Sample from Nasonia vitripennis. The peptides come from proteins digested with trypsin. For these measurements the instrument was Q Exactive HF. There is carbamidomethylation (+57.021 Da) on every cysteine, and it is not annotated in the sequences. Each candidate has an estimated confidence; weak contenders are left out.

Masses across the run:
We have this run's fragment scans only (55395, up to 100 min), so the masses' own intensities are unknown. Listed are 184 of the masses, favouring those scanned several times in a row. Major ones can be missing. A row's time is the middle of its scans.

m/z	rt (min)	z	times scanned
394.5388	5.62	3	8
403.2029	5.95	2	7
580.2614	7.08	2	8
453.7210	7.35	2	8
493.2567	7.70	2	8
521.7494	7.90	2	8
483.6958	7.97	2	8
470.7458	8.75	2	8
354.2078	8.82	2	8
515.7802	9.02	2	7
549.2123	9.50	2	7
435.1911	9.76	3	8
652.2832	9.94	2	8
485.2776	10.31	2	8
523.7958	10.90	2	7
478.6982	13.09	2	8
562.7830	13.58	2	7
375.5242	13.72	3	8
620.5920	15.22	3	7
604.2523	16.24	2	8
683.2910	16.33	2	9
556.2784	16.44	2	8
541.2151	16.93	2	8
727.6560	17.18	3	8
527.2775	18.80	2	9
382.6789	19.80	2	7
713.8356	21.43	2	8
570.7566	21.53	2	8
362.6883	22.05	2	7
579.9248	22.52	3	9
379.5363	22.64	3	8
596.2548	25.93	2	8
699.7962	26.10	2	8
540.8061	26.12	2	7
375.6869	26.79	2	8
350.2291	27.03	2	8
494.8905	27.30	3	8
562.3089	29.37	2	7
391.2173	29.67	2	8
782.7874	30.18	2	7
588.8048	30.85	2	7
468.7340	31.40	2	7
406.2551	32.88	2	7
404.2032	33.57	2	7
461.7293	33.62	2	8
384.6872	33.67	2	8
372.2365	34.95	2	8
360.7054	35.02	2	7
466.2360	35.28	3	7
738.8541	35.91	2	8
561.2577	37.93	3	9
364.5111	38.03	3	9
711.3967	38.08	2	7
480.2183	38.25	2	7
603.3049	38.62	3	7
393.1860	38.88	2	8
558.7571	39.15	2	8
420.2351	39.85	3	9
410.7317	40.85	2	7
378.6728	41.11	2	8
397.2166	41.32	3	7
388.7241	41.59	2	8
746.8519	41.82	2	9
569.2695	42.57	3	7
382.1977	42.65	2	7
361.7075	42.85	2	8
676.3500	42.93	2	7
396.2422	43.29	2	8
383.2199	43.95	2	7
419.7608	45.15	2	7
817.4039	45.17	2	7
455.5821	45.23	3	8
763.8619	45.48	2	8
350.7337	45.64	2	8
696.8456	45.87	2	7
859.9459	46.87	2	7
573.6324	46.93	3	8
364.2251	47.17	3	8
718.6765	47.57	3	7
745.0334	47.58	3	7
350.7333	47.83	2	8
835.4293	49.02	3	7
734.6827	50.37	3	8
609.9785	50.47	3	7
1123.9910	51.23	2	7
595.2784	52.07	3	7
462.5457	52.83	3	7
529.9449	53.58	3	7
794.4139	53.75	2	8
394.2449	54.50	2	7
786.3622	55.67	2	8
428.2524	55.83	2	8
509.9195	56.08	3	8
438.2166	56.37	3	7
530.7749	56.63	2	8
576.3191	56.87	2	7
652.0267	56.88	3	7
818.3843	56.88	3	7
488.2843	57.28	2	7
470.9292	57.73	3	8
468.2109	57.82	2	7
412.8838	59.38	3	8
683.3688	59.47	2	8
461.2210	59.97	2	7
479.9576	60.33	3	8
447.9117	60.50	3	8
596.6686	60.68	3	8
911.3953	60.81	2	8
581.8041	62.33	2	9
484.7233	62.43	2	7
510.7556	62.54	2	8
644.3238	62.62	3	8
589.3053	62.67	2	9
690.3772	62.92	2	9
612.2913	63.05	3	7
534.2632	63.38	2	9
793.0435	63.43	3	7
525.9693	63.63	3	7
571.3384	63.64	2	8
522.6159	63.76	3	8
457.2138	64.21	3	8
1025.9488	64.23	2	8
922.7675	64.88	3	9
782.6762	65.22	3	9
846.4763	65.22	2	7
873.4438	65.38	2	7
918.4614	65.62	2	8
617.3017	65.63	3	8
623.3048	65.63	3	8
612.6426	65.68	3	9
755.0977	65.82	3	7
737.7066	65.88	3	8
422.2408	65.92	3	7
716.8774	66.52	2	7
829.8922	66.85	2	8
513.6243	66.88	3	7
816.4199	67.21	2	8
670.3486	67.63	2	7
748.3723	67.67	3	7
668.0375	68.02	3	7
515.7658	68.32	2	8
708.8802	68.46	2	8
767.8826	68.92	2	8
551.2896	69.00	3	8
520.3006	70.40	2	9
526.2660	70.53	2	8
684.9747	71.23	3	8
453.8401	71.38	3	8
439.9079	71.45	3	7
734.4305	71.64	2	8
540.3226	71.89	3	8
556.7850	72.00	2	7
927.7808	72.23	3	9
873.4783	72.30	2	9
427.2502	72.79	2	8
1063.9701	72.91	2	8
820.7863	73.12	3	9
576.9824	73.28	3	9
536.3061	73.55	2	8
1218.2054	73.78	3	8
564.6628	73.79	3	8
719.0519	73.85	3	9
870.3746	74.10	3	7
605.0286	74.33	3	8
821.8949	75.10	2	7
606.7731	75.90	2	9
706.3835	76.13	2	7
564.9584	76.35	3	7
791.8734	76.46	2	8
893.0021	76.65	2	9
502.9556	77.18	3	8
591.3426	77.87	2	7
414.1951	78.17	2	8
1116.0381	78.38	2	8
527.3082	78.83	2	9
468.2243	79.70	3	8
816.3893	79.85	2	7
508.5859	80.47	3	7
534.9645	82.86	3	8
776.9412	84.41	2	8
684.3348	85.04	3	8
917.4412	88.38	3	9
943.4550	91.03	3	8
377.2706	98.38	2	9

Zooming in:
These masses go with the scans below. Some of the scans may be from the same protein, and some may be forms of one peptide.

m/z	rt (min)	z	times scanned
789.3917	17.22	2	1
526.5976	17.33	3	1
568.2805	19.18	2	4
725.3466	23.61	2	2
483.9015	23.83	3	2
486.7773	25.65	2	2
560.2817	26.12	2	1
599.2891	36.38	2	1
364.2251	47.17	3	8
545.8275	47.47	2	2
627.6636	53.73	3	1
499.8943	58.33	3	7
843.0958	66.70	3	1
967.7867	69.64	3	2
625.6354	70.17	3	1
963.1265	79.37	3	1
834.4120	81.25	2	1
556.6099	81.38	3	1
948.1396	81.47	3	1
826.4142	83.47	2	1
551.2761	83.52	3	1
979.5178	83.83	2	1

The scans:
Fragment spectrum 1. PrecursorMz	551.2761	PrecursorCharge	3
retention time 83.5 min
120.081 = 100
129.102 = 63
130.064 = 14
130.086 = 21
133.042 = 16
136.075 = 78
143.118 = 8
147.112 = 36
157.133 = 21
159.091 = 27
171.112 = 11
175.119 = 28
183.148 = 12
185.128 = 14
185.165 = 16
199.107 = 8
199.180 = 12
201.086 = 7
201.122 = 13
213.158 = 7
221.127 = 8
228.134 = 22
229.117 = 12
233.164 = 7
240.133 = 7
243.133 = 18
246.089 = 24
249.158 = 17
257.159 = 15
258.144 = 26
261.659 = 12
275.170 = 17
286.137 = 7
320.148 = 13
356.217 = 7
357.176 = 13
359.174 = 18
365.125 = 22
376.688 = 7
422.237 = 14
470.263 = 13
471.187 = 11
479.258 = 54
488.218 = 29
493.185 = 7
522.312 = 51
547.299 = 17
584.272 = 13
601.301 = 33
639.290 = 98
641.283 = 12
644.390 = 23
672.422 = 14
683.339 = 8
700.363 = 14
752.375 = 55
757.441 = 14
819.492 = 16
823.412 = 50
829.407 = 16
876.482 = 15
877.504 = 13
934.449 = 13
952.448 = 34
Best hit: MNLELVEALCGFQK
Confidence: 0.99
Source protein: Uncharacterized protein (A0A7M7T8T3)
Explained peaks:
147.112 → y1
275.170 → y2
422.237 → y3
479.258 → y4
240.133 → y4 2+
639.290 → y5
320.148 → y5 2+
752.375 → y6
376.688 → y6 2+
823.412 → y7
952.448 → y8
246.089 → b2
359.174 → b3
488.218 → b4
601.301 → b5
700.363 → b6
829.407 → b7
129.102 → y1-H2O
130.086 → y1-NH3
257.159 → y2-H2O
258.144 → y2-NH3
934.449 → y8-H2O
471.187 → b4-NH3
584.272 → b5-NH3
683.339 → b6-NH3
157.133 → int. AL-CO
185.128 → int. AL
185.165 → int. LV-CO
201.086 → int. EA
201.122 → int. VE-CO
213.158 → int. LV
228.134 → int. NL
229.117 → int. VE
243.133 → int. LE
356.217 → int. LEL
357.176 → int. NLE
365.125 → int. CGF
493.185 → int. CGFQ
120.081 → imm. F
133.042 → imm. C(cam)

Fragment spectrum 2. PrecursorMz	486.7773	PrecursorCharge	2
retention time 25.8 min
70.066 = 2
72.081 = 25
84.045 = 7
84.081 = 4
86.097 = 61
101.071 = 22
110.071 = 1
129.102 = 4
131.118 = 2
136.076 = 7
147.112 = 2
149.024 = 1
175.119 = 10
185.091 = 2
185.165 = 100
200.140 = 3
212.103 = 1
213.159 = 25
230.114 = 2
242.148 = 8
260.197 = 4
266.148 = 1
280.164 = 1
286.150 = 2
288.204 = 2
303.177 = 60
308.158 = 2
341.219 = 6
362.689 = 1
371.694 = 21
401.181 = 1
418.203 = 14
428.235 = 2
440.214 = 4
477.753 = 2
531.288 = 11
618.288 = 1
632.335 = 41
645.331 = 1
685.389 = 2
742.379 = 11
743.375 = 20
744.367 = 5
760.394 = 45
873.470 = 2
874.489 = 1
Best hit: VIQTLDQR
Confidence: 0.99
Source protein: Uncharacterized protein (A0A7M7T8T3)
Explained peaks:
175.119 → y1
303.177 → y2
418.203 → y3
531.288 → y4
266.148 → y4 2+
632.335 → y5
760.394 → y6
873.470 → y7
213.159 → b2
341.219 → b3
286.150 → y2-NH3
401.181 → y3-NH3
308.158 → y5-NH3 2+
742.379 → y6-H2O
371.694 → y6-H2O 2+
428.235 → y7-H2O 2+
185.165 → a2
212.103 → int. QT-H2O
230.114 → int. QT
242.148 → int. IQ
72.081 → imm. V
84.045 → imm. Q-NH3
86.097 → imm. L/I
101.071 → imm. Q

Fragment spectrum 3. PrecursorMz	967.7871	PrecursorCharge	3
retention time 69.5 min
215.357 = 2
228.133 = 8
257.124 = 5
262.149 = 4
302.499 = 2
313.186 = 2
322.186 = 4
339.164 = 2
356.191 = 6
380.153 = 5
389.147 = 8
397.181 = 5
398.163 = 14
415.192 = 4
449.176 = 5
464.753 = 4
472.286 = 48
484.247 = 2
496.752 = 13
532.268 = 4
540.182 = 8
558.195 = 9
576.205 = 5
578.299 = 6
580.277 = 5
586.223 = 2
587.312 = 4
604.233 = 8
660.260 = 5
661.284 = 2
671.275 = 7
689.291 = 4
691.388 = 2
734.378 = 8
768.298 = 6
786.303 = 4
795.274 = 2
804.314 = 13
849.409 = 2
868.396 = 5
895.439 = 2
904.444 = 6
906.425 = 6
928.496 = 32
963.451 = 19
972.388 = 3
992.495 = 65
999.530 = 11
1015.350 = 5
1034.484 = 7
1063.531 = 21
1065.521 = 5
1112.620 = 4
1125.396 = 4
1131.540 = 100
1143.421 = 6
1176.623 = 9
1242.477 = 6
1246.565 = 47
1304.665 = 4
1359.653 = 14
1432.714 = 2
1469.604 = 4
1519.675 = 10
Best hit: CSTCQGTGYQVQVQQLAPGM[Oxidation]IQQFR
Confidence: 0.99
Source protein: Uncharacterized protein (A0A7M7T8T3)
Explained peaks:
322.186 → y2
578.299 → y4
691.388 → y5
895.439 → y7
992.495 → y8
496.752 → y8 2+
1063.531 → y9
532.268 → y9 2+
1176.623 → y10
1304.665 → y11
1432.714 → y12
795.274 → b7
1015.350 → b9
1143.421 → b10
1242.477 → b11
1469.604 → b13
928.496 → y8-CH4SO
464.753 → y8-CH4SO 2+
999.530 → y9-CH4SO
1112.620 → y10-CH4SO
1125.396 → b10-H2O
313.186 → int. QLA
356.191 → int. QVQ
484.247 → int. QVQQ

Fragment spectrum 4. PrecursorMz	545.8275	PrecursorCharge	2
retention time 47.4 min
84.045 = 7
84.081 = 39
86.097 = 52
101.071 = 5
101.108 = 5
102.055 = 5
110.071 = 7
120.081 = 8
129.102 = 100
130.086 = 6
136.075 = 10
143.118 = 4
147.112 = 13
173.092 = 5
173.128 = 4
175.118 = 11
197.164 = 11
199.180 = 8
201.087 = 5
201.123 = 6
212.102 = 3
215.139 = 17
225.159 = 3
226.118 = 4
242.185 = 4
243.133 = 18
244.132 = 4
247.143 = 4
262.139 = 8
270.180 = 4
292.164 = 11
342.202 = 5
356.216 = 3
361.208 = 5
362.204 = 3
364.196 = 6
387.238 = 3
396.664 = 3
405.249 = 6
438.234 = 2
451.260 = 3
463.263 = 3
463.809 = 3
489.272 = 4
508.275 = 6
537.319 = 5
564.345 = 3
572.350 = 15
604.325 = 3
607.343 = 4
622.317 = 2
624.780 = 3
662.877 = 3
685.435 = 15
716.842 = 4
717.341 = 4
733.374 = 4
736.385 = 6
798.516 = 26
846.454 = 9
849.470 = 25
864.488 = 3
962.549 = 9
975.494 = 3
Best hit: KILEVFVDK
Confidence: 0.99
Source protein: Uncharacterized protein (A0A7M7T8T3)
Explained peaks:
147.112 → y1
262.139 → y2
361.208 → y3
508.275 → y4
607.343 → y5
736.385 → y6
849.470 → y7
962.549 → y8
242.185 → b2
129.102 → y1-H2O
130.086 → y1-NH3
225.159 → b2-NH3
101.108 → a1
537.319 → prec-NH3 2+
342.202 → int. LEV
489.272 → int. LEVF
84.045 → imm. E-H2O
84.081 → imm. K-NH3
86.097 → imm. L/I
102.055 → imm. E
120.081 → imm. F
Probable second peptide in the scan: IELEELNTK (2+), giving b2 243.133, b3 356.216, y3 362.204, y5 604.325, y6 733.374, y7 846.454, y8 975.494

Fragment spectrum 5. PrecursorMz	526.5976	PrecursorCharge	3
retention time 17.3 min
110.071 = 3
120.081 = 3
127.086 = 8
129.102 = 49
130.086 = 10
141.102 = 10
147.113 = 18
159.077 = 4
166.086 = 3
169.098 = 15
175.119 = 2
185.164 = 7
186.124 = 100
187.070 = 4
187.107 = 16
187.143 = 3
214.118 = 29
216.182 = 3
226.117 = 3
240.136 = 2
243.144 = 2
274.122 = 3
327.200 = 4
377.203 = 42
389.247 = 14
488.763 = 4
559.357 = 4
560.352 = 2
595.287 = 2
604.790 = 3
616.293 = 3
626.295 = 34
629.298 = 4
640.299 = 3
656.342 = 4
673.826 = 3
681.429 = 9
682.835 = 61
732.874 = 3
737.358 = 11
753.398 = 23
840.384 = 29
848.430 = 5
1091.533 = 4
Best hit: NVICDKCEGIGGKK
Confidence: 0.99
Source protein: Uncharacterized protein (A0A7M7T8T3)
Explained peaks:
147.113 → y1
389.247 → y4
559.357 → y6
848.430 → y8
488.763 → y9 2+
1091.533 → y10
626.295 → y11 2+
682.835 → y12 2+
214.118 → b2
327.200 → b3
129.102 → y1-H2O
130.086 → y1-NH3
673.826 → y12-H2O 2+
186.124 → a2
159.077 → int. EG-CO
187.070 → int. EG
243.144 → int. GGK
274.122 → int. IC

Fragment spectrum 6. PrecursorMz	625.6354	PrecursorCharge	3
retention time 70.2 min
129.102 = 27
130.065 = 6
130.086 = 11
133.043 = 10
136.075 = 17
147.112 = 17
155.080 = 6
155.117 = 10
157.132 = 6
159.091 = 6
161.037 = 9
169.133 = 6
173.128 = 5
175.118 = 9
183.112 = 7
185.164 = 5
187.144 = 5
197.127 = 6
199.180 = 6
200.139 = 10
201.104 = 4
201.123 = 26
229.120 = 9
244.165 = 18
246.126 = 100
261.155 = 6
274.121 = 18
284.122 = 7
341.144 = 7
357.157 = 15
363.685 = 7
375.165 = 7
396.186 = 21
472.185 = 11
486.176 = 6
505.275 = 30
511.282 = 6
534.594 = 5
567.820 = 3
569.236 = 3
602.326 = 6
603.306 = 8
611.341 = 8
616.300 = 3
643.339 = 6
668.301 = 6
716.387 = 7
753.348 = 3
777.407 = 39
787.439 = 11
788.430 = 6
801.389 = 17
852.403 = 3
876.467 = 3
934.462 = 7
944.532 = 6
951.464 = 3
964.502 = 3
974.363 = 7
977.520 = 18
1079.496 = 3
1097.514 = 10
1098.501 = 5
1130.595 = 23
Best hit: CIPGEGMPVWKDPFNK
Confidence: 0.90
Source protein: Uncharacterized protein (A0A7M7T8T3)
Explained peaks:
147.112 → y1
261.155 → y2
505.275 → y4
1130.595 → y9
801.389 → y14 2+
534.594 → y14 3+
274.121 → b2
129.102 → y1-H2O
130.086 → y1-NH3
133.043 → a1
246.126 → a2
284.122 → int. PGE
341.144 → int. PGEG
472.185 → int. PGEGM
569.236 → int. PGEGMP
159.091 → imm. W

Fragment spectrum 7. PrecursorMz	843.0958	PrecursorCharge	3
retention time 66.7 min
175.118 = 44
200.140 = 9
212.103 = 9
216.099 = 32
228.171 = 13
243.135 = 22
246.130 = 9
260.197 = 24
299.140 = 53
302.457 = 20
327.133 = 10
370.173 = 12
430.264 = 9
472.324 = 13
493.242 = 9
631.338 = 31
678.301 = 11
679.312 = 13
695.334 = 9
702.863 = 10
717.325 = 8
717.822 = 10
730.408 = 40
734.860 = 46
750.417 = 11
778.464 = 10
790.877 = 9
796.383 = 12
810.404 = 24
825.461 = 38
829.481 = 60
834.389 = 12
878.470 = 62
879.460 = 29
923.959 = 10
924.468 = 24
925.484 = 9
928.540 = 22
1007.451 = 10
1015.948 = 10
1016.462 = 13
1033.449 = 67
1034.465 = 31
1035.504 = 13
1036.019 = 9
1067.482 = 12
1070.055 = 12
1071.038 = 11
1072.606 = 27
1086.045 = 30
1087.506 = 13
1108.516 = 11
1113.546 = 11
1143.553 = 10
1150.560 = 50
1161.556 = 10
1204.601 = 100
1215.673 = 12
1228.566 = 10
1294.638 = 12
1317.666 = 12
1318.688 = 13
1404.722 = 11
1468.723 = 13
Best hit: VKETTFYDLLGVKPGCSQEDLK
Confidence: 0.90
Source protein: Uncharacterized protein (A0A7M7T8T3)
Explained peaks:
260.197 → y2
1033.449 → y9
1161.556 → y10
1317.666 → y12
1035.504 → y18 2+
1086.045 → y19 2+
1150.560 → y20 2+
228.171 → b2
1143.553 → y10-H2O
Probable second peptide in the scan: AAGTSPSGAHTEPWTFVVVSNPSVK (3+), giving y4 430.264, y6 631.338, y7 730.408, y8 829.481, b12 1067.482

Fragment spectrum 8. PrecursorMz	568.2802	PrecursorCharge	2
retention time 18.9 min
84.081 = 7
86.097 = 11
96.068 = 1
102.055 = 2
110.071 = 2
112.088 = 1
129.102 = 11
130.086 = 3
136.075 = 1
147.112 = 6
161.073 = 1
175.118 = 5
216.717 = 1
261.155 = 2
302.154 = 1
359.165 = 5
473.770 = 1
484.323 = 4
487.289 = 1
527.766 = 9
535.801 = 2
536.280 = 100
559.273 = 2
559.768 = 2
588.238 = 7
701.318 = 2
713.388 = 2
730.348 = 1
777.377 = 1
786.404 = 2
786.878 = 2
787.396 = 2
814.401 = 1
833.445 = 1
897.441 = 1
Best hit: RSDNDLIM[Oxidation]R
Confidence: 0.99
Source protein: Uncharacterized protein (A0A7M7T8T3)
Explained peaks:
175.118 → y1
359.165 → b3
588.238 → b5
701.318 → b6
814.401 → b7
484.323 → y4-CH4SO
713.388 → y6-CH4SO
897.441 → b8-CH4SO
786.404 → a7
536.280 → prec-CH4SO 2+
559.273 → prec-H2O 2+
559.768 → prec-NH3 2+
86.097 → imm. L/I
112.088 → imm. R-NH3

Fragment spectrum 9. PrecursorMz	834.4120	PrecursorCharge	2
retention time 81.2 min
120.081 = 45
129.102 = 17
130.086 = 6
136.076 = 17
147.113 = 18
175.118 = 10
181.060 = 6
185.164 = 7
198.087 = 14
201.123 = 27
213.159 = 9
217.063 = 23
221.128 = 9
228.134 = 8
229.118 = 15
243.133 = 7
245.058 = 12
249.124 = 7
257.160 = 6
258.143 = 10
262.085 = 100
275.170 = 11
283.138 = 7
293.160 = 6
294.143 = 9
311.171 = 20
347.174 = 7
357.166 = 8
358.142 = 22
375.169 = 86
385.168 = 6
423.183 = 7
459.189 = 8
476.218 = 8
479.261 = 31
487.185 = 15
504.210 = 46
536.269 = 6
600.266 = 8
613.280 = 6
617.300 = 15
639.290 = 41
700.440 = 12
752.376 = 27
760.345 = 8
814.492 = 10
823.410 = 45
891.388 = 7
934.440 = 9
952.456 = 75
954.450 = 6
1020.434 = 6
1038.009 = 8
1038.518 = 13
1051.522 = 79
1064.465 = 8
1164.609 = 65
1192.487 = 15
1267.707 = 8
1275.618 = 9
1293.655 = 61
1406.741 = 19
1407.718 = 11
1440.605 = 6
Compared with scan 1, this peptide measures about 16.00 Da heavier. The peaks in common include that scan's y1, y2, y4, y5, y6, y7 and y8. Moved by the same mass: that scan's b2 to 262.085, b3 to 375.169, b4 to 504.210, b5 to 617.300.
Best hit: M[Oxidation]NLELVEALCGFQK
Confidence: 0.99
Source protein: Uncharacterized protein (A0A7M7T8T3)
Explained peaks:
147.113 → y1
275.170 → y2
479.261 → y4
639.290 → y5
752.376 → y6
823.410 → y7
952.456 → y8
1051.522 → y9
1164.609 → y10
1293.655 → y11
1406.741 → y12
262.085 → b2
375.169 → b3
504.210 → b4
617.300 → b5
129.102 → y1-H2O
130.086 → y1-NH3
257.160 → y2-H2O
258.143 → y2-NH3
934.440 → y8-H2O
198.087 → b2-CH4SO
245.058 → b2-NH3
311.171 → b3-CH4SO
358.142 → b3-NH3
487.185 → b4-NH3
600.266 → b5-NH3
347.174 → a3
476.218 → a4
185.164 → int. LV-CO
201.123 → int. VE-CO
213.159 → int. LV
228.134 → int. NL
229.118 → int. VE
243.133 → int. LE
120.081 → imm. F

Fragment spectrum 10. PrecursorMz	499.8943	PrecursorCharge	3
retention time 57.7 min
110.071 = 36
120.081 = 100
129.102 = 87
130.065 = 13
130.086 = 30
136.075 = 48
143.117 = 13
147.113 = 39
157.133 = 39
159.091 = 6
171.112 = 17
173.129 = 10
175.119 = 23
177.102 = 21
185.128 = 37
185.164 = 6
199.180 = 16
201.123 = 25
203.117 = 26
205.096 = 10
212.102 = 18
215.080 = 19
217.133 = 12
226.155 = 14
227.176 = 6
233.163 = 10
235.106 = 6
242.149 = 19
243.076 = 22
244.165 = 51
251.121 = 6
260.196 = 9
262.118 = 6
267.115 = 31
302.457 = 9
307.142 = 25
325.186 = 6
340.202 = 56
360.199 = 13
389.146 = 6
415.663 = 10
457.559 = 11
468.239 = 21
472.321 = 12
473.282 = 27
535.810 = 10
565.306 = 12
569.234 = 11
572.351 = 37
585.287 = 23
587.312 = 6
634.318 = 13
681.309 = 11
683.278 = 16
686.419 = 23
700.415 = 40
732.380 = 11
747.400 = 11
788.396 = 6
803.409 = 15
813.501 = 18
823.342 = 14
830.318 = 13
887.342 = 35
Best hit: unknown

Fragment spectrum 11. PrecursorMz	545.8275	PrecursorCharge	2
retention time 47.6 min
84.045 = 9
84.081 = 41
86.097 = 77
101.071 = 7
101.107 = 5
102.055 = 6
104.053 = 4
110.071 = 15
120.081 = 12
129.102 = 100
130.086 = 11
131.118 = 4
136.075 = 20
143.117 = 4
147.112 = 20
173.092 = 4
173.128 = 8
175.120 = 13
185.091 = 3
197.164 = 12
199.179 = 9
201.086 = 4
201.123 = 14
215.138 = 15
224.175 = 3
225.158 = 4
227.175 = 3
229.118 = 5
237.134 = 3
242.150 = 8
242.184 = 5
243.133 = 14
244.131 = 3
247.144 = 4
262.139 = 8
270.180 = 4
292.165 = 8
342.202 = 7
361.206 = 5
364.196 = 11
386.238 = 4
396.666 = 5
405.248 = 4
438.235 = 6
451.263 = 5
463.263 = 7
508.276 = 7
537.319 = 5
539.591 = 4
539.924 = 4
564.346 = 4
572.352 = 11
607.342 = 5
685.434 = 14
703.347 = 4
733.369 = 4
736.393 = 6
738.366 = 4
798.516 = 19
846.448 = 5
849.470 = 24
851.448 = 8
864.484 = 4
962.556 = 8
The same precursor as scan 4 and at about the same time. Recurring here: that scan's y1, y2, y3, y4, y5, y6, y7 and y8.
Best hit: KILEVFVDK
Confidence: 0.99
Source protein: Uncharacterized protein (A0A7M7T8T3)
Explained peaks:
147.112 → y1
262.139 → y2
361.206 → y3
508.276 → y4
607.342 → y5
736.393 → y6
849.470 → y7
962.556 → y8
242.184 → b2
129.102 → y1-H2O
130.086 → y1-NH3
244.131 → y2-H2O
224.175 → b2-H2O
225.158 → b2-NH3
101.107 → a1
537.319 → prec-NH3 2+
342.202 → int. LEV
84.045 → imm. E-H2O
84.081 → imm. K-NH3
86.097 → imm. L/I
102.055 → imm. E
120.081 → imm. F

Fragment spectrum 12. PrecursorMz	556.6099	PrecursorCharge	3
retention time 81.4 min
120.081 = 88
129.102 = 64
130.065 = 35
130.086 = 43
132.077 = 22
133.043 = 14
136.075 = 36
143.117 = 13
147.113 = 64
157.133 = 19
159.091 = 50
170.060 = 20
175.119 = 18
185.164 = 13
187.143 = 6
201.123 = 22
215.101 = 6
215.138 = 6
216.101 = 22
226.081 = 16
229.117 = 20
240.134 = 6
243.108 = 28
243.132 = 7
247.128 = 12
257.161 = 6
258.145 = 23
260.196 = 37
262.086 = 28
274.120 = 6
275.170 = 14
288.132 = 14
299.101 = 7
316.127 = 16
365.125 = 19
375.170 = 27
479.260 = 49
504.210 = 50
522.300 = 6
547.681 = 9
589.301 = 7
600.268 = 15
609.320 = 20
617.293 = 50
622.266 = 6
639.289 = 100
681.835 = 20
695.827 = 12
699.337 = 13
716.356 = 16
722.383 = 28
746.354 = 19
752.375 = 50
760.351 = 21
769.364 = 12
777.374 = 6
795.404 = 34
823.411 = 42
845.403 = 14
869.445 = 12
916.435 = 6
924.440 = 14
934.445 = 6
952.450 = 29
Same neutral mass as scan 9, in a different charge state and at about the same time. Shared peaks include that scan's b5, y1, y2, y4, y5, y6, y7 and y8.
Best hit: M[Oxidation]NLELVEALCGFQK
Confidence: 0.99
Source protein: Uncharacterized protein (A0A7M7T8T3)
Explained peaks:
147.113 → y1
275.170 → y2
479.260 → y4
240.134 → y4 2+
639.289 → y5
752.375 → y6
823.411 → y7
952.450 → y8
262.086 → b2
375.170 → b3
504.210 → b4
617.293 → b5
716.356 → b6
845.403 → b7
916.435 → b8
129.102 → y1-H2O
130.086 → y1-NH3
257.161 → y2-H2O
258.145 → y2-NH3
622.266 → y5-NH3
934.445 → y8-H2O
600.268 → b5-NH3
699.337 → b6-NH3
589.301 → a5
201.123 → int. VE-CO
215.138 → int. LE-CO
229.117 → int. VE
243.132 → int. LE
274.120 → int. LC
365.125 → int. CGF
120.081 → imm. F
133.043 → imm. C(cam)

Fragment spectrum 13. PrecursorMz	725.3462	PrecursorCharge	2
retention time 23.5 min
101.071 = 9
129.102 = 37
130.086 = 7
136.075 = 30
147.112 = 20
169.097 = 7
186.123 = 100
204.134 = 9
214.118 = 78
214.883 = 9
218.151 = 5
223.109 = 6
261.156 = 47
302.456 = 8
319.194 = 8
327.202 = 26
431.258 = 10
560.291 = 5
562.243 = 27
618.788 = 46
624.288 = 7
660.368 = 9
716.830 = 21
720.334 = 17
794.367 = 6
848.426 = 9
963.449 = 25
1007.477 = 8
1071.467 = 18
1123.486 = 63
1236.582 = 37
Relative to scan 5, the neutral mass is about 128.09 Da lighter. Shared peaks include scan 5's b2, b3 and y1. Moved by the same mass, divided by the ion's charge: that scan's y4 to 261.156 (y3 here), y6 to 431.258 (y5 here), y8 to 720.334 (y7 here), y10 to 963.449 (y9 here), y11 2+ to 562.243 (y10 2+ here).
Best hit: NVICDKCEGIGGK
Confidence: 0.99
Source protein: Uncharacterized protein (A0A7M7T8T3)
Explained peaks:
147.112 → y1
204.134 → y2
261.156 → y3
431.258 → y5
720.334 → y7
848.426 → y8
963.449 → y9
1123.486 → y10
562.243 → y10 2+
1236.582 → y11
618.788 → y11 2+
214.118 → b2
327.202 → b3
129.102 → y1-H2O
130.086 → y1-NH3
186.123 → a2
716.830 → prec-NH3 2+

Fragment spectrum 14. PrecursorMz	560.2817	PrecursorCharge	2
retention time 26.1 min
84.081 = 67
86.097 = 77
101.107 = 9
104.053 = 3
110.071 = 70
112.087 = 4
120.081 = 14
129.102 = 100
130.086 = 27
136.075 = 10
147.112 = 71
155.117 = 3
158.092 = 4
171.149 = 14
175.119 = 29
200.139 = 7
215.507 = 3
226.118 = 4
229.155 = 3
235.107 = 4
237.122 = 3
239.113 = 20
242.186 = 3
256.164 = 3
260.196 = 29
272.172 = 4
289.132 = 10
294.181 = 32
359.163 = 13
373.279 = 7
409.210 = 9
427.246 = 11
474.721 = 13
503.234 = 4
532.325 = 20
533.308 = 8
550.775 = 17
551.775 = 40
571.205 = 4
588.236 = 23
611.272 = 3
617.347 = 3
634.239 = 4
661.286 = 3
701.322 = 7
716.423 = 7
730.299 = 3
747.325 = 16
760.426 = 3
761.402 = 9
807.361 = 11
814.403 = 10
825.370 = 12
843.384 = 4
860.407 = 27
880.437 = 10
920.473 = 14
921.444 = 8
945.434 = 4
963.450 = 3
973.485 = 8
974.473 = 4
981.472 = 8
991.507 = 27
Compared with scan 8, the neutral mass is about 16.00 Da lighter. The peaks in common include that scan's b3, b5, b6, b7 and y1.
Best hit: RSDNDLIMR
Confidence: 0.99
Source protein: Uncharacterized protein (A0A7M7T8T3)
Explained peaks:
175.119 → y1
532.325 → y4
761.402 → y6
963.450 → y8
359.163 → b3
588.236 → b5
701.322 → b6
814.403 → b7
945.434 → b8
158.092 → y1-NH3
289.132 → y2-NH3
571.205 → b5-NH3
551.775 → prec-NH3 2+
86.097 → imm. L/I
104.053 → imm. M
112.087 → imm. R-NH3
Probable second peptide in the scan: KACNCLLLK (2+), giving y1 147.112, b2 200.139, y2 260.196, y3 373.279, b5 634.239, b6 747.325, b7 860.407, y7 920.473, y8 991.507

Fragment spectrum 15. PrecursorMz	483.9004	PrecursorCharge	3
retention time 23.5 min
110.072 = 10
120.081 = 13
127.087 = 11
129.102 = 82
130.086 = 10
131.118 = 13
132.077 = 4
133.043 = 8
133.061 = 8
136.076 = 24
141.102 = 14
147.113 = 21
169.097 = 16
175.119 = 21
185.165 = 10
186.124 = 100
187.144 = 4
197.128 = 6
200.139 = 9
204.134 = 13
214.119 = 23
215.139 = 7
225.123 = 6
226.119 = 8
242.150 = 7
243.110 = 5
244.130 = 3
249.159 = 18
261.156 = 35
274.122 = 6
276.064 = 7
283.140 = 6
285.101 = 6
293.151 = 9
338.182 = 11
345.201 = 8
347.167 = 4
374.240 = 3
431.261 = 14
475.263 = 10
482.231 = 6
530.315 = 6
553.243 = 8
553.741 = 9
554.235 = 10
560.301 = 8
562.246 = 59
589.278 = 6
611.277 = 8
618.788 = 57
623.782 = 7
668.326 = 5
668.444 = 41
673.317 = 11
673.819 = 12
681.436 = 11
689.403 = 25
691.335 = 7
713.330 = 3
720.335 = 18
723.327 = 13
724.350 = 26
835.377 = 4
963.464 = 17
The same neutral mass as scan 13, in a different charge state and at about the same time. Recurring here: scan 13's y1, y2, y3, y5, y7, y9, y10 2+ and y11 2+.
Best hit: NVICDKCEGIGGK
Confidence: 0.99
Source protein: Uncharacterized protein (A0A7M7T8T3)
Explained peaks:
147.113 → y1
204.134 → y2
261.156 → y3
374.240 → y4
431.261 → y5
560.301 → y6
720.335 → y7
963.464 → y9
482.231 → y9 2+
562.246 → y10 2+
618.788 → y11 2+
668.326 → y12 2+
214.119 → b2
623.782 → b11 2+
129.102 → y1-H2O
130.086 → y1-NH3
244.130 → y3-NH3
553.243 → y10-H2O 2+
713.330 → b6-NH3
186.124 → a2
274.122 → int. IC
276.064 → int. CD
133.043 → imm. C(cam)
553.741 → y10-H2O 2+ isotope

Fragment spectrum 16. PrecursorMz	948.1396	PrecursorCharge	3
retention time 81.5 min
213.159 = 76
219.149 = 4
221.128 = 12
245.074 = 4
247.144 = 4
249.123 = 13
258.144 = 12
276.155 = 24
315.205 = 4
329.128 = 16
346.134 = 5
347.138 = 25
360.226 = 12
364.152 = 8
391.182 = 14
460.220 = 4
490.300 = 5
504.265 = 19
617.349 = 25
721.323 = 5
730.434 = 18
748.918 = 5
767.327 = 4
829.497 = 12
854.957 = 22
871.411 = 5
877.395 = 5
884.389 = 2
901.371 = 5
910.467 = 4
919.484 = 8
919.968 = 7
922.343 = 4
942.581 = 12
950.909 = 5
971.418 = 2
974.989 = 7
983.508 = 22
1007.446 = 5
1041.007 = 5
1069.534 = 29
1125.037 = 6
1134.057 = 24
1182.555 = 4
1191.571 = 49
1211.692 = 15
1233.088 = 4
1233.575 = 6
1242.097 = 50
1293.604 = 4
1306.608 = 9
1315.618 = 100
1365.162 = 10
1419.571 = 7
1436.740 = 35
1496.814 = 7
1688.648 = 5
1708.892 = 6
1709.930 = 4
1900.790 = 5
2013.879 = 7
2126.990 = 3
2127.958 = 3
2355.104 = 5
Best hit: IVFTDEGDQEPDREPGDIVILLDEK
Confidence: 0.99
Source protein: Uncharacterized protein (A0A7M7T8T3)
Explained peaks:
276.155 → y2
391.182 → y3
504.265 → y4
617.349 → y5
730.434 → y6
829.497 → y7
942.581 → y8
1211.692 → y11
1496.814 → y13
748.918 → y13 2+
1708.892 → y15
854.957 → y15 2+
919.484 → y16 2+
983.508 → y17 2+
1041.007 → y18 2+
1069.534 → y19 2+
1134.057 → y20 2+
1191.571 → y21 2+
1242.097 → y22 2+
1315.618 → y23 2+
1365.162 → y24 2+
213.159 → b2
360.226 → b3
877.395 → b8
1900.790 → b17
950.909 → b17 2+
2013.879 → b18
1007.446 → b18 2+
258.144 → y2-H2O
910.467 → y16-H2O 2+
974.989 → y17-NH3 2+
1125.037 → y20-H2O 2+
1182.555 → y21-H2O 2+
1233.088 → y22-H2O 2+
1233.575 → y22-NH3 2+
1306.608 → y23-H2O 2+
884.389 → b16-H2O 2+
219.149 → int. VF-CO
221.128 → int. FT-CO
245.074 → int. DE
247.144 → int. VF
249.123 → int. FT
364.152 → int. FTD

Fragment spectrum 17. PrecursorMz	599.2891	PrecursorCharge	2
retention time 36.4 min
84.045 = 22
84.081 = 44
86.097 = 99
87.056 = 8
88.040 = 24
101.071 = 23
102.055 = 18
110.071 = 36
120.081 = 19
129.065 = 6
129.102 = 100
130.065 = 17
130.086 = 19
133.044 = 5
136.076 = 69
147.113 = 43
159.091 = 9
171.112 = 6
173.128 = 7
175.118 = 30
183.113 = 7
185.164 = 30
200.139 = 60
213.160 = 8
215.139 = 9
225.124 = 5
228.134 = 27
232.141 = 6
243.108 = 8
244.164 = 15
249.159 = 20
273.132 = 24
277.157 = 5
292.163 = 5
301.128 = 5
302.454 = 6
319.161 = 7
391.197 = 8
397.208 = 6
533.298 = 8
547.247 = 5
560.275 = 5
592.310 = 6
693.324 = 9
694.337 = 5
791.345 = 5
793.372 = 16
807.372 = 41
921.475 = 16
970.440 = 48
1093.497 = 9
Best hit: NLYNCSSALR
Confidence: 0.99
Source protein: Uncharacterized protein (103316809, A0A7M7LUR3)
Explained peaks:
175.118 → y1
533.298 → y5
693.324 → y6
807.372 → y7
970.440 → y8
228.134 → b2
391.197 → b3
87.056 → a1
200.139 → a2
86.097 → imm. L/I
136.076 → imm. Y

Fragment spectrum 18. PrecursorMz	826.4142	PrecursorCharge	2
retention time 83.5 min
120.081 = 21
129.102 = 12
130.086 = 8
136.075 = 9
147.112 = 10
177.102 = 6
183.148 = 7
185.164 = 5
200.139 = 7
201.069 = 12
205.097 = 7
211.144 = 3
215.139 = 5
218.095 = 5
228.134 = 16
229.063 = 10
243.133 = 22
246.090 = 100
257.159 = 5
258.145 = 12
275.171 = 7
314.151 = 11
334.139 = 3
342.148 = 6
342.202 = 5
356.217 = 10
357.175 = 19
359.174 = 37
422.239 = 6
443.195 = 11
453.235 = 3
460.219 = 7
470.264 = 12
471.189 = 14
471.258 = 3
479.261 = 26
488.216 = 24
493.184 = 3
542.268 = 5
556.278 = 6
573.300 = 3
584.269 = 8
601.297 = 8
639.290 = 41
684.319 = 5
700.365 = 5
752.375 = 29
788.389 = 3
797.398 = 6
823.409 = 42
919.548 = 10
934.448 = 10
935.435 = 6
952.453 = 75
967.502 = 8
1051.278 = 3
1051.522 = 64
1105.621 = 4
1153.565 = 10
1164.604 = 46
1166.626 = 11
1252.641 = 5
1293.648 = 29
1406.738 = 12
Same neutral mass as scan 1, at another charge and at about the same time. The peaks in common include scan 1's y1, y2, y3, y4, y5, y6, y7 and y8.
Best hit: MNLELVEALCGFQK
Confidence: 0.99
Source protein: Uncharacterized protein (A0A7M7T8T3)
Explained peaks:
147.112 → y1
275.171 → y2
422.239 → y3
479.261 → y4
639.290 → y5
752.375 → y6
823.409 → y7
952.453 → y8
1051.522 → y9
1164.604 → y10
1293.648 → y11
1406.738 → y12
246.090 → b2
359.174 → b3
488.216 → b4
601.297 → b5
700.365 → b6
129.102 → y1-H2O
130.086 → y1-NH3
257.159 → y2-H2O
258.145 → y2-NH3
934.448 → y8-H2O
935.435 → y8-NH3
229.063 → b2-NH3
342.148 → b3-NH3
471.189 → b4-NH3
584.269 → b5-NH3
218.095 → a2
460.219 → a4
177.102 → int. GF-CO
200.139 → int. NL-CO
205.097 → int. GF
215.139 → int. LE-CO
228.134 → int. NL
243.133 → int. LE
342.202 → int. ELV
356.217 → int. LEL
357.175 → int. NLE
493.184 → int. CGFQ
120.081 → imm. F
Probable second peptide in the scan: ISQAVDAGIIFSTDSK (2+), giving y6 684.319, y7 797.398, y9 967.502, y11 1153.565, y12 1252.641

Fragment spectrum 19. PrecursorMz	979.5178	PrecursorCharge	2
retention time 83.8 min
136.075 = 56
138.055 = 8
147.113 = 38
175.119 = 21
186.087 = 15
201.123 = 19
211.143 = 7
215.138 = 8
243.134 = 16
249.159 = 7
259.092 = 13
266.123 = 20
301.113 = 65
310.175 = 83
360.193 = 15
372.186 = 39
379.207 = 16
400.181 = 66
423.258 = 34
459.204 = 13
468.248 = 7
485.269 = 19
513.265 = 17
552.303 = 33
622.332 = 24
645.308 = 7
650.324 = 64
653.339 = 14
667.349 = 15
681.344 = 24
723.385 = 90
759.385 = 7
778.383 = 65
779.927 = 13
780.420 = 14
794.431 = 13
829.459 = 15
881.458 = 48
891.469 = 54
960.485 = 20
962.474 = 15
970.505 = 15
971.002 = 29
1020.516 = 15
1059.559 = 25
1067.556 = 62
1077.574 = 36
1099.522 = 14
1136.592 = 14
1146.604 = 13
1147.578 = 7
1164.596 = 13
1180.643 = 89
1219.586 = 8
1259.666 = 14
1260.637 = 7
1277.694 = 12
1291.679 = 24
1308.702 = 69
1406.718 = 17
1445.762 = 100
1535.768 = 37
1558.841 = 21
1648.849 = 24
Best hit: GQDVIHQLSVSLEELYK
Confidence: 0.99
Source protein: Uncharacterized protein (A0A7M7T8T3)
Explained peaks:
147.113 → y1
310.175 → y2
423.258 → y3
552.303 → y4
681.344 → y5
794.431 → y6
881.458 → y7
1067.556 → y9
1180.643 → y10
1308.702 → y11
1445.762 → y12
723.385 → y12 2+
1558.841 → y13
779.927 → y13 2+
829.459 → y14 2+
186.087 → b2
301.113 → b3
400.181 → b4
513.265 → b5
650.324 → b6
778.383 → b7
891.469 → b8
1077.574 → b10
1164.596 → b11
1277.694 → b12
1406.718 → b13
1535.768 → b14
1648.849 → b15
1291.679 → y11-NH3
960.485 → b9-H2O
1059.559 → b10-H2O
1147.578 → b11-NH3
1259.666 → b12-H2O
759.385 → b14-H2O 2+
372.186 → a4
485.269 → a5
622.332 → a6
970.505 → prec-H2O 2+
971.002 → prec-NH3 2+
201.123 → int. LS
215.138 → int. LE-CO
243.134 → int. LE
259.092 → int. EE
266.123 → int. HQ
379.207 → int. IHQ
459.204 → int. SLEE
136.075 → imm. Y

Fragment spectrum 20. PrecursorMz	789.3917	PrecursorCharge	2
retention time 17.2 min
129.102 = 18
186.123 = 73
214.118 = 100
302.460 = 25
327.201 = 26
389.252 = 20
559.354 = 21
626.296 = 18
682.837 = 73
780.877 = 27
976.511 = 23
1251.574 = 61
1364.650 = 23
The same neutral mass as scan 5, in a different charge state and at about the same time. Shared peaks include scan 5's b2, b3, y4, y6, y11 2+ and y12 2+.
Best hit: NVICDKCEGIGGKK
Confidence: 0.90
Source protein: Uncharacterized protein (A0A7M7T8T3)
Explained peaks:
389.252 → y4
559.354 → y6
976.511 → y9
1251.574 → y11
626.296 → y11 2+
1364.650 → y12
682.837 → y12 2+
214.118 → b2
327.201 → b3
129.102 → y1-H2O
186.123 → a2
780.877 → prec-NH3 2+

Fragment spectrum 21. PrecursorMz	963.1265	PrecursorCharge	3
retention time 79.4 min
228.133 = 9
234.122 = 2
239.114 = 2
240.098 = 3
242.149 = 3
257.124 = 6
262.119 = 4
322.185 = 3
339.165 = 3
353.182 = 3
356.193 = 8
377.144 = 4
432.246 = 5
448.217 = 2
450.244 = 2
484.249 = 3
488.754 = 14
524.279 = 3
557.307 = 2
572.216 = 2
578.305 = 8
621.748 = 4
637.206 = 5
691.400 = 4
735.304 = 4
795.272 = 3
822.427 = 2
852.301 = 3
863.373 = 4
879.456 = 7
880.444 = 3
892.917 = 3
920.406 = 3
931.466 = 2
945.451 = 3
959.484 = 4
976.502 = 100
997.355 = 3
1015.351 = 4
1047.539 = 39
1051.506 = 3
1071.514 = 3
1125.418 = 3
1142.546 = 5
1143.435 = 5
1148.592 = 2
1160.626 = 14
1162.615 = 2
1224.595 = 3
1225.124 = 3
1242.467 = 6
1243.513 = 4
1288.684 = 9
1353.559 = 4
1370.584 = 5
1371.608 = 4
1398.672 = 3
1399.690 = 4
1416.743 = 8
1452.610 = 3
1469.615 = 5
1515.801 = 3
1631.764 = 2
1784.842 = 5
Best hit: CSTCQGTGYQVQVQQLAPGMIQQFR selected as M+2
Confidence: 0.99
Source protein: Uncharacterized protein (A0A7M7T8T3)
Explained peaks:
322.185 → y2
450.244 → y3
578.305 → y4
691.400 → y5
822.427 → y6
879.456 → y7
976.502 → y8
488.754 → y8 2+
1047.539 → y9
524.279 → y9 2+
1160.626 → y10
1288.684 → y11
1416.743 → y12
1515.801 → y13
637.206 → b5
795.272 → b7
852.301 → b8
1015.351 → b9
1143.435 → b10
1242.467 → b11
1469.615 → b13
959.484 → y8-NH3
1399.690 → y12-NH3
997.355 → b9-H2O
1125.418 → b10-H2O
1452.610 → b13-NH3
228.133 → int. QV
242.149 → int. QL
257.124 → int. QQ
356.193 → int. QVQ
448.217 → int. GYQV
484.249 → int. QVQQ

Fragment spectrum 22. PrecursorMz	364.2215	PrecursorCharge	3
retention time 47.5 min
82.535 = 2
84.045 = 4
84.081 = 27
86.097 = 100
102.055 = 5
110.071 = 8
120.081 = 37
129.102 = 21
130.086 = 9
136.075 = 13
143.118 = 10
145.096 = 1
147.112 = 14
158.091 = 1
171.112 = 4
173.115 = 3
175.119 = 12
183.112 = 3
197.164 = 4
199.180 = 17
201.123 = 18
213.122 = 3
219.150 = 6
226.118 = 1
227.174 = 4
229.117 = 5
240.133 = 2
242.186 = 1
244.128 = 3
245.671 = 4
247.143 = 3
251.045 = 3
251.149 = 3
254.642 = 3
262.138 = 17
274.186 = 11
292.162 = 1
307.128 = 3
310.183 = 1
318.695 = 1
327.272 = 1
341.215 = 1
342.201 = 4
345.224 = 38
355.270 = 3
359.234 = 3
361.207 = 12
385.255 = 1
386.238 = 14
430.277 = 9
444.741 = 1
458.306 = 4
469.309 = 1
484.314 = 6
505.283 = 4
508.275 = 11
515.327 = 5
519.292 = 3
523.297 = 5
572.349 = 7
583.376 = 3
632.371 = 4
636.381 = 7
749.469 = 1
The same neutral mass as scan 4, in a different charge state and at about the same time. Shared peaks include that scan's b2, y1, y2, y3 and y4.
Best hit: KILEVFVDK
Confidence: 0.99
Source protein: Uncharacterized protein (A0A7M7T8T3)
Explained peaks:
147.112 → y1
262.138 → y2
361.207 → y3
508.275 → y4
254.642 → y4 2+
242.186 → b2
355.270 → b3
484.314 → b4
583.376 → b5
129.102 → y1-H2O
130.086 → y1-NH3
244.128 → y2-H2O
327.272 → a3
199.180 → int. IL-CO
201.123 → int. EV-CO
219.150 → int. VF-CO
227.174 → int. IL
229.117 → int. EV
247.143 → int. VF
342.201 → int. LEV
84.045 → imm. E-H2O
84.081 → imm. K-NH3
86.097 → imm. L/I
102.055 → imm. E
120.081 → imm. F
Probable second peptide in the scan: YKLIGGLAVR (3+), giving y1 175.119, y2 274.186, y3 345.224, y4 458.306, y5 515.327, y6 572.349, b6 632.371

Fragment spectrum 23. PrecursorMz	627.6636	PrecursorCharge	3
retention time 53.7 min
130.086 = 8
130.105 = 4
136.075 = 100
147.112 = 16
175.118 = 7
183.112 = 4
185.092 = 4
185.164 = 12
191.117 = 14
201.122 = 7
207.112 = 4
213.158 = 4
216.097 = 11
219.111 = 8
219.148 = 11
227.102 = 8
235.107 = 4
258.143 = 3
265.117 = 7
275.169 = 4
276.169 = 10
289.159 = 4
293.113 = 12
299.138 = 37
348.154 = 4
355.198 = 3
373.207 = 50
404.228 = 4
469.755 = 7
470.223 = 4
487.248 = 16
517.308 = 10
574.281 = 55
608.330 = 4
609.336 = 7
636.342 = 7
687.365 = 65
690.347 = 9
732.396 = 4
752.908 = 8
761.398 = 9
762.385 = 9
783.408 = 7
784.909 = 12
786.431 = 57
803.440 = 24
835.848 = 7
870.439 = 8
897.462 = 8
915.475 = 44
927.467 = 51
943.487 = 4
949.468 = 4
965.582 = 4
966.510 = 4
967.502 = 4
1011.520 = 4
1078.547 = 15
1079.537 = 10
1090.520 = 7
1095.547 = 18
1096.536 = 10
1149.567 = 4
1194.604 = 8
Best hit: FKQISQAYEVLSNPEK
Confidence: 0.99
Source protein: Uncharacterized protein (A0A7M7T8T3)
Explained peaks:
147.112 → y1
373.207 → y3
487.248 → y4
574.281 → y5
687.365 → y6
786.431 → y7
915.475 → y8
1078.547 → y9
1149.567 → y10
276.169 → b2
404.228 → b3
517.308 → b4
732.396 → b6
803.440 → b7
966.510 → b8
1095.547 → b9
1194.604 → b10
130.086 → y1-NH3
258.143 → y2-H2O
355.198 → y3-H2O
470.223 → y4-NH3
897.462 → y8-H2O
949.468 → b8-NH3
183.112 → int. IS-H2O
185.164 → int. VL-CO
201.122 → int. IS
207.112 → int. AY-CO
213.158 → int. VL
216.097 → int. SQ
227.102 → int. PE
235.107 → int. AY
265.117 → int. YE-CO
293.113 → int. YE
136.075 → imm. Y

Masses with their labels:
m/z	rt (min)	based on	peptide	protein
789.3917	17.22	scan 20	NVICDKCEGIGGKK	Uncharacterized protein (A0A7M7T8T3)
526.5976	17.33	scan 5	NVICDKCEGIGGKK	Uncharacterized protein (A0A7M7T8T3)
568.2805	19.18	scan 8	RSDNDLIM[Oxidation]R	Uncharacterized protein (A0A7M7T8T3)
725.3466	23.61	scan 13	NVICDKCEGIGGK	Uncharacterized protein (A0A7M7T8T3)
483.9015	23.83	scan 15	NVICDKCEGIGGK	Uncharacterized protein (A0A7M7T8T3)
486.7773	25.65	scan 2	VIQTLDQR	Uncharacterized protein (A0A7M7T8T3)
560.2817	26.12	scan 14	RSDNDLIMR	Uncharacterized protein (A0A7M7T8T3)
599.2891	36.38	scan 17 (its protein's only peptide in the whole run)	NLYNCSSALR	Uncharacterized protein (A0A7M7LUR3) (rests on one peptide)
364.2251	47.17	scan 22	KILEVFVDK	Uncharacterized protein (A0A7M7T8T3)
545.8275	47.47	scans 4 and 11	KILEVFVDK	Uncharacterized protein (A0A7M7T8T3)
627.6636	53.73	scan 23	FKQISQAYEVLSNPEK	Uncharacterized protein (A0A7M7T8T3)
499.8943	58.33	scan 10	unassigned	-
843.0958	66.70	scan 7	VKETTFYDLLGVKPGCSQEDLK	Uncharacterized protein (A0A7M7T8T3)
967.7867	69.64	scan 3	CSTCQGTGYQVQVQQLAPGM[Oxidation]IQQFR	Uncharacterized protein (A0A7M7T8T3)
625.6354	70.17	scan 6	CIPGEGMPVWKDPFNK	Uncharacterized protein (A0A7M7T8T3)
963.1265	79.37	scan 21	CSTCQGTGYQVQVQQLAPGMIQQFR selected as M+2	Uncharacterized protein (A0A7M7T8T3)
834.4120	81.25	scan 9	M[Oxidation]NLELVEALCGFQK	Uncharacterized protein (A0A7M7T8T3)
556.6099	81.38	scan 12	M[Oxidation]NLELVEALCGFQK	Uncharacterized protein (A0A7M7T8T3)
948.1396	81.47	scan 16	IVFTDEGDQEPDREPGDIVILLDEK	Uncharacterized protein (A0A7M7T8T3)
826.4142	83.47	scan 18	MNLELVEALCGFQK	Uncharacterized protein (A0A7M7T8T3)
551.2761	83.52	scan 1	MNLELVEALCGFQK	Uncharacterized protein (A0A7M7T8T3)
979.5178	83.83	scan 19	GQDVIHQLSVSLEELYK	Uncharacterized protein (A0A7M7T8T3)

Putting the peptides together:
- Scans 1, 2, 3, 4, 5, 6, 7, 8, 9, 11, 12, 13, 14, 15, 16, 18, 19, 20, 21, 22 and 23: 12 peptides of Uncharacterized protein (A0A7M7T8T3). These scans cover residues 2-23, 45-60, 106-122, 133-146, 152-176, 208-216, 224-248, 255-285 and 304-319 of its 396 residues.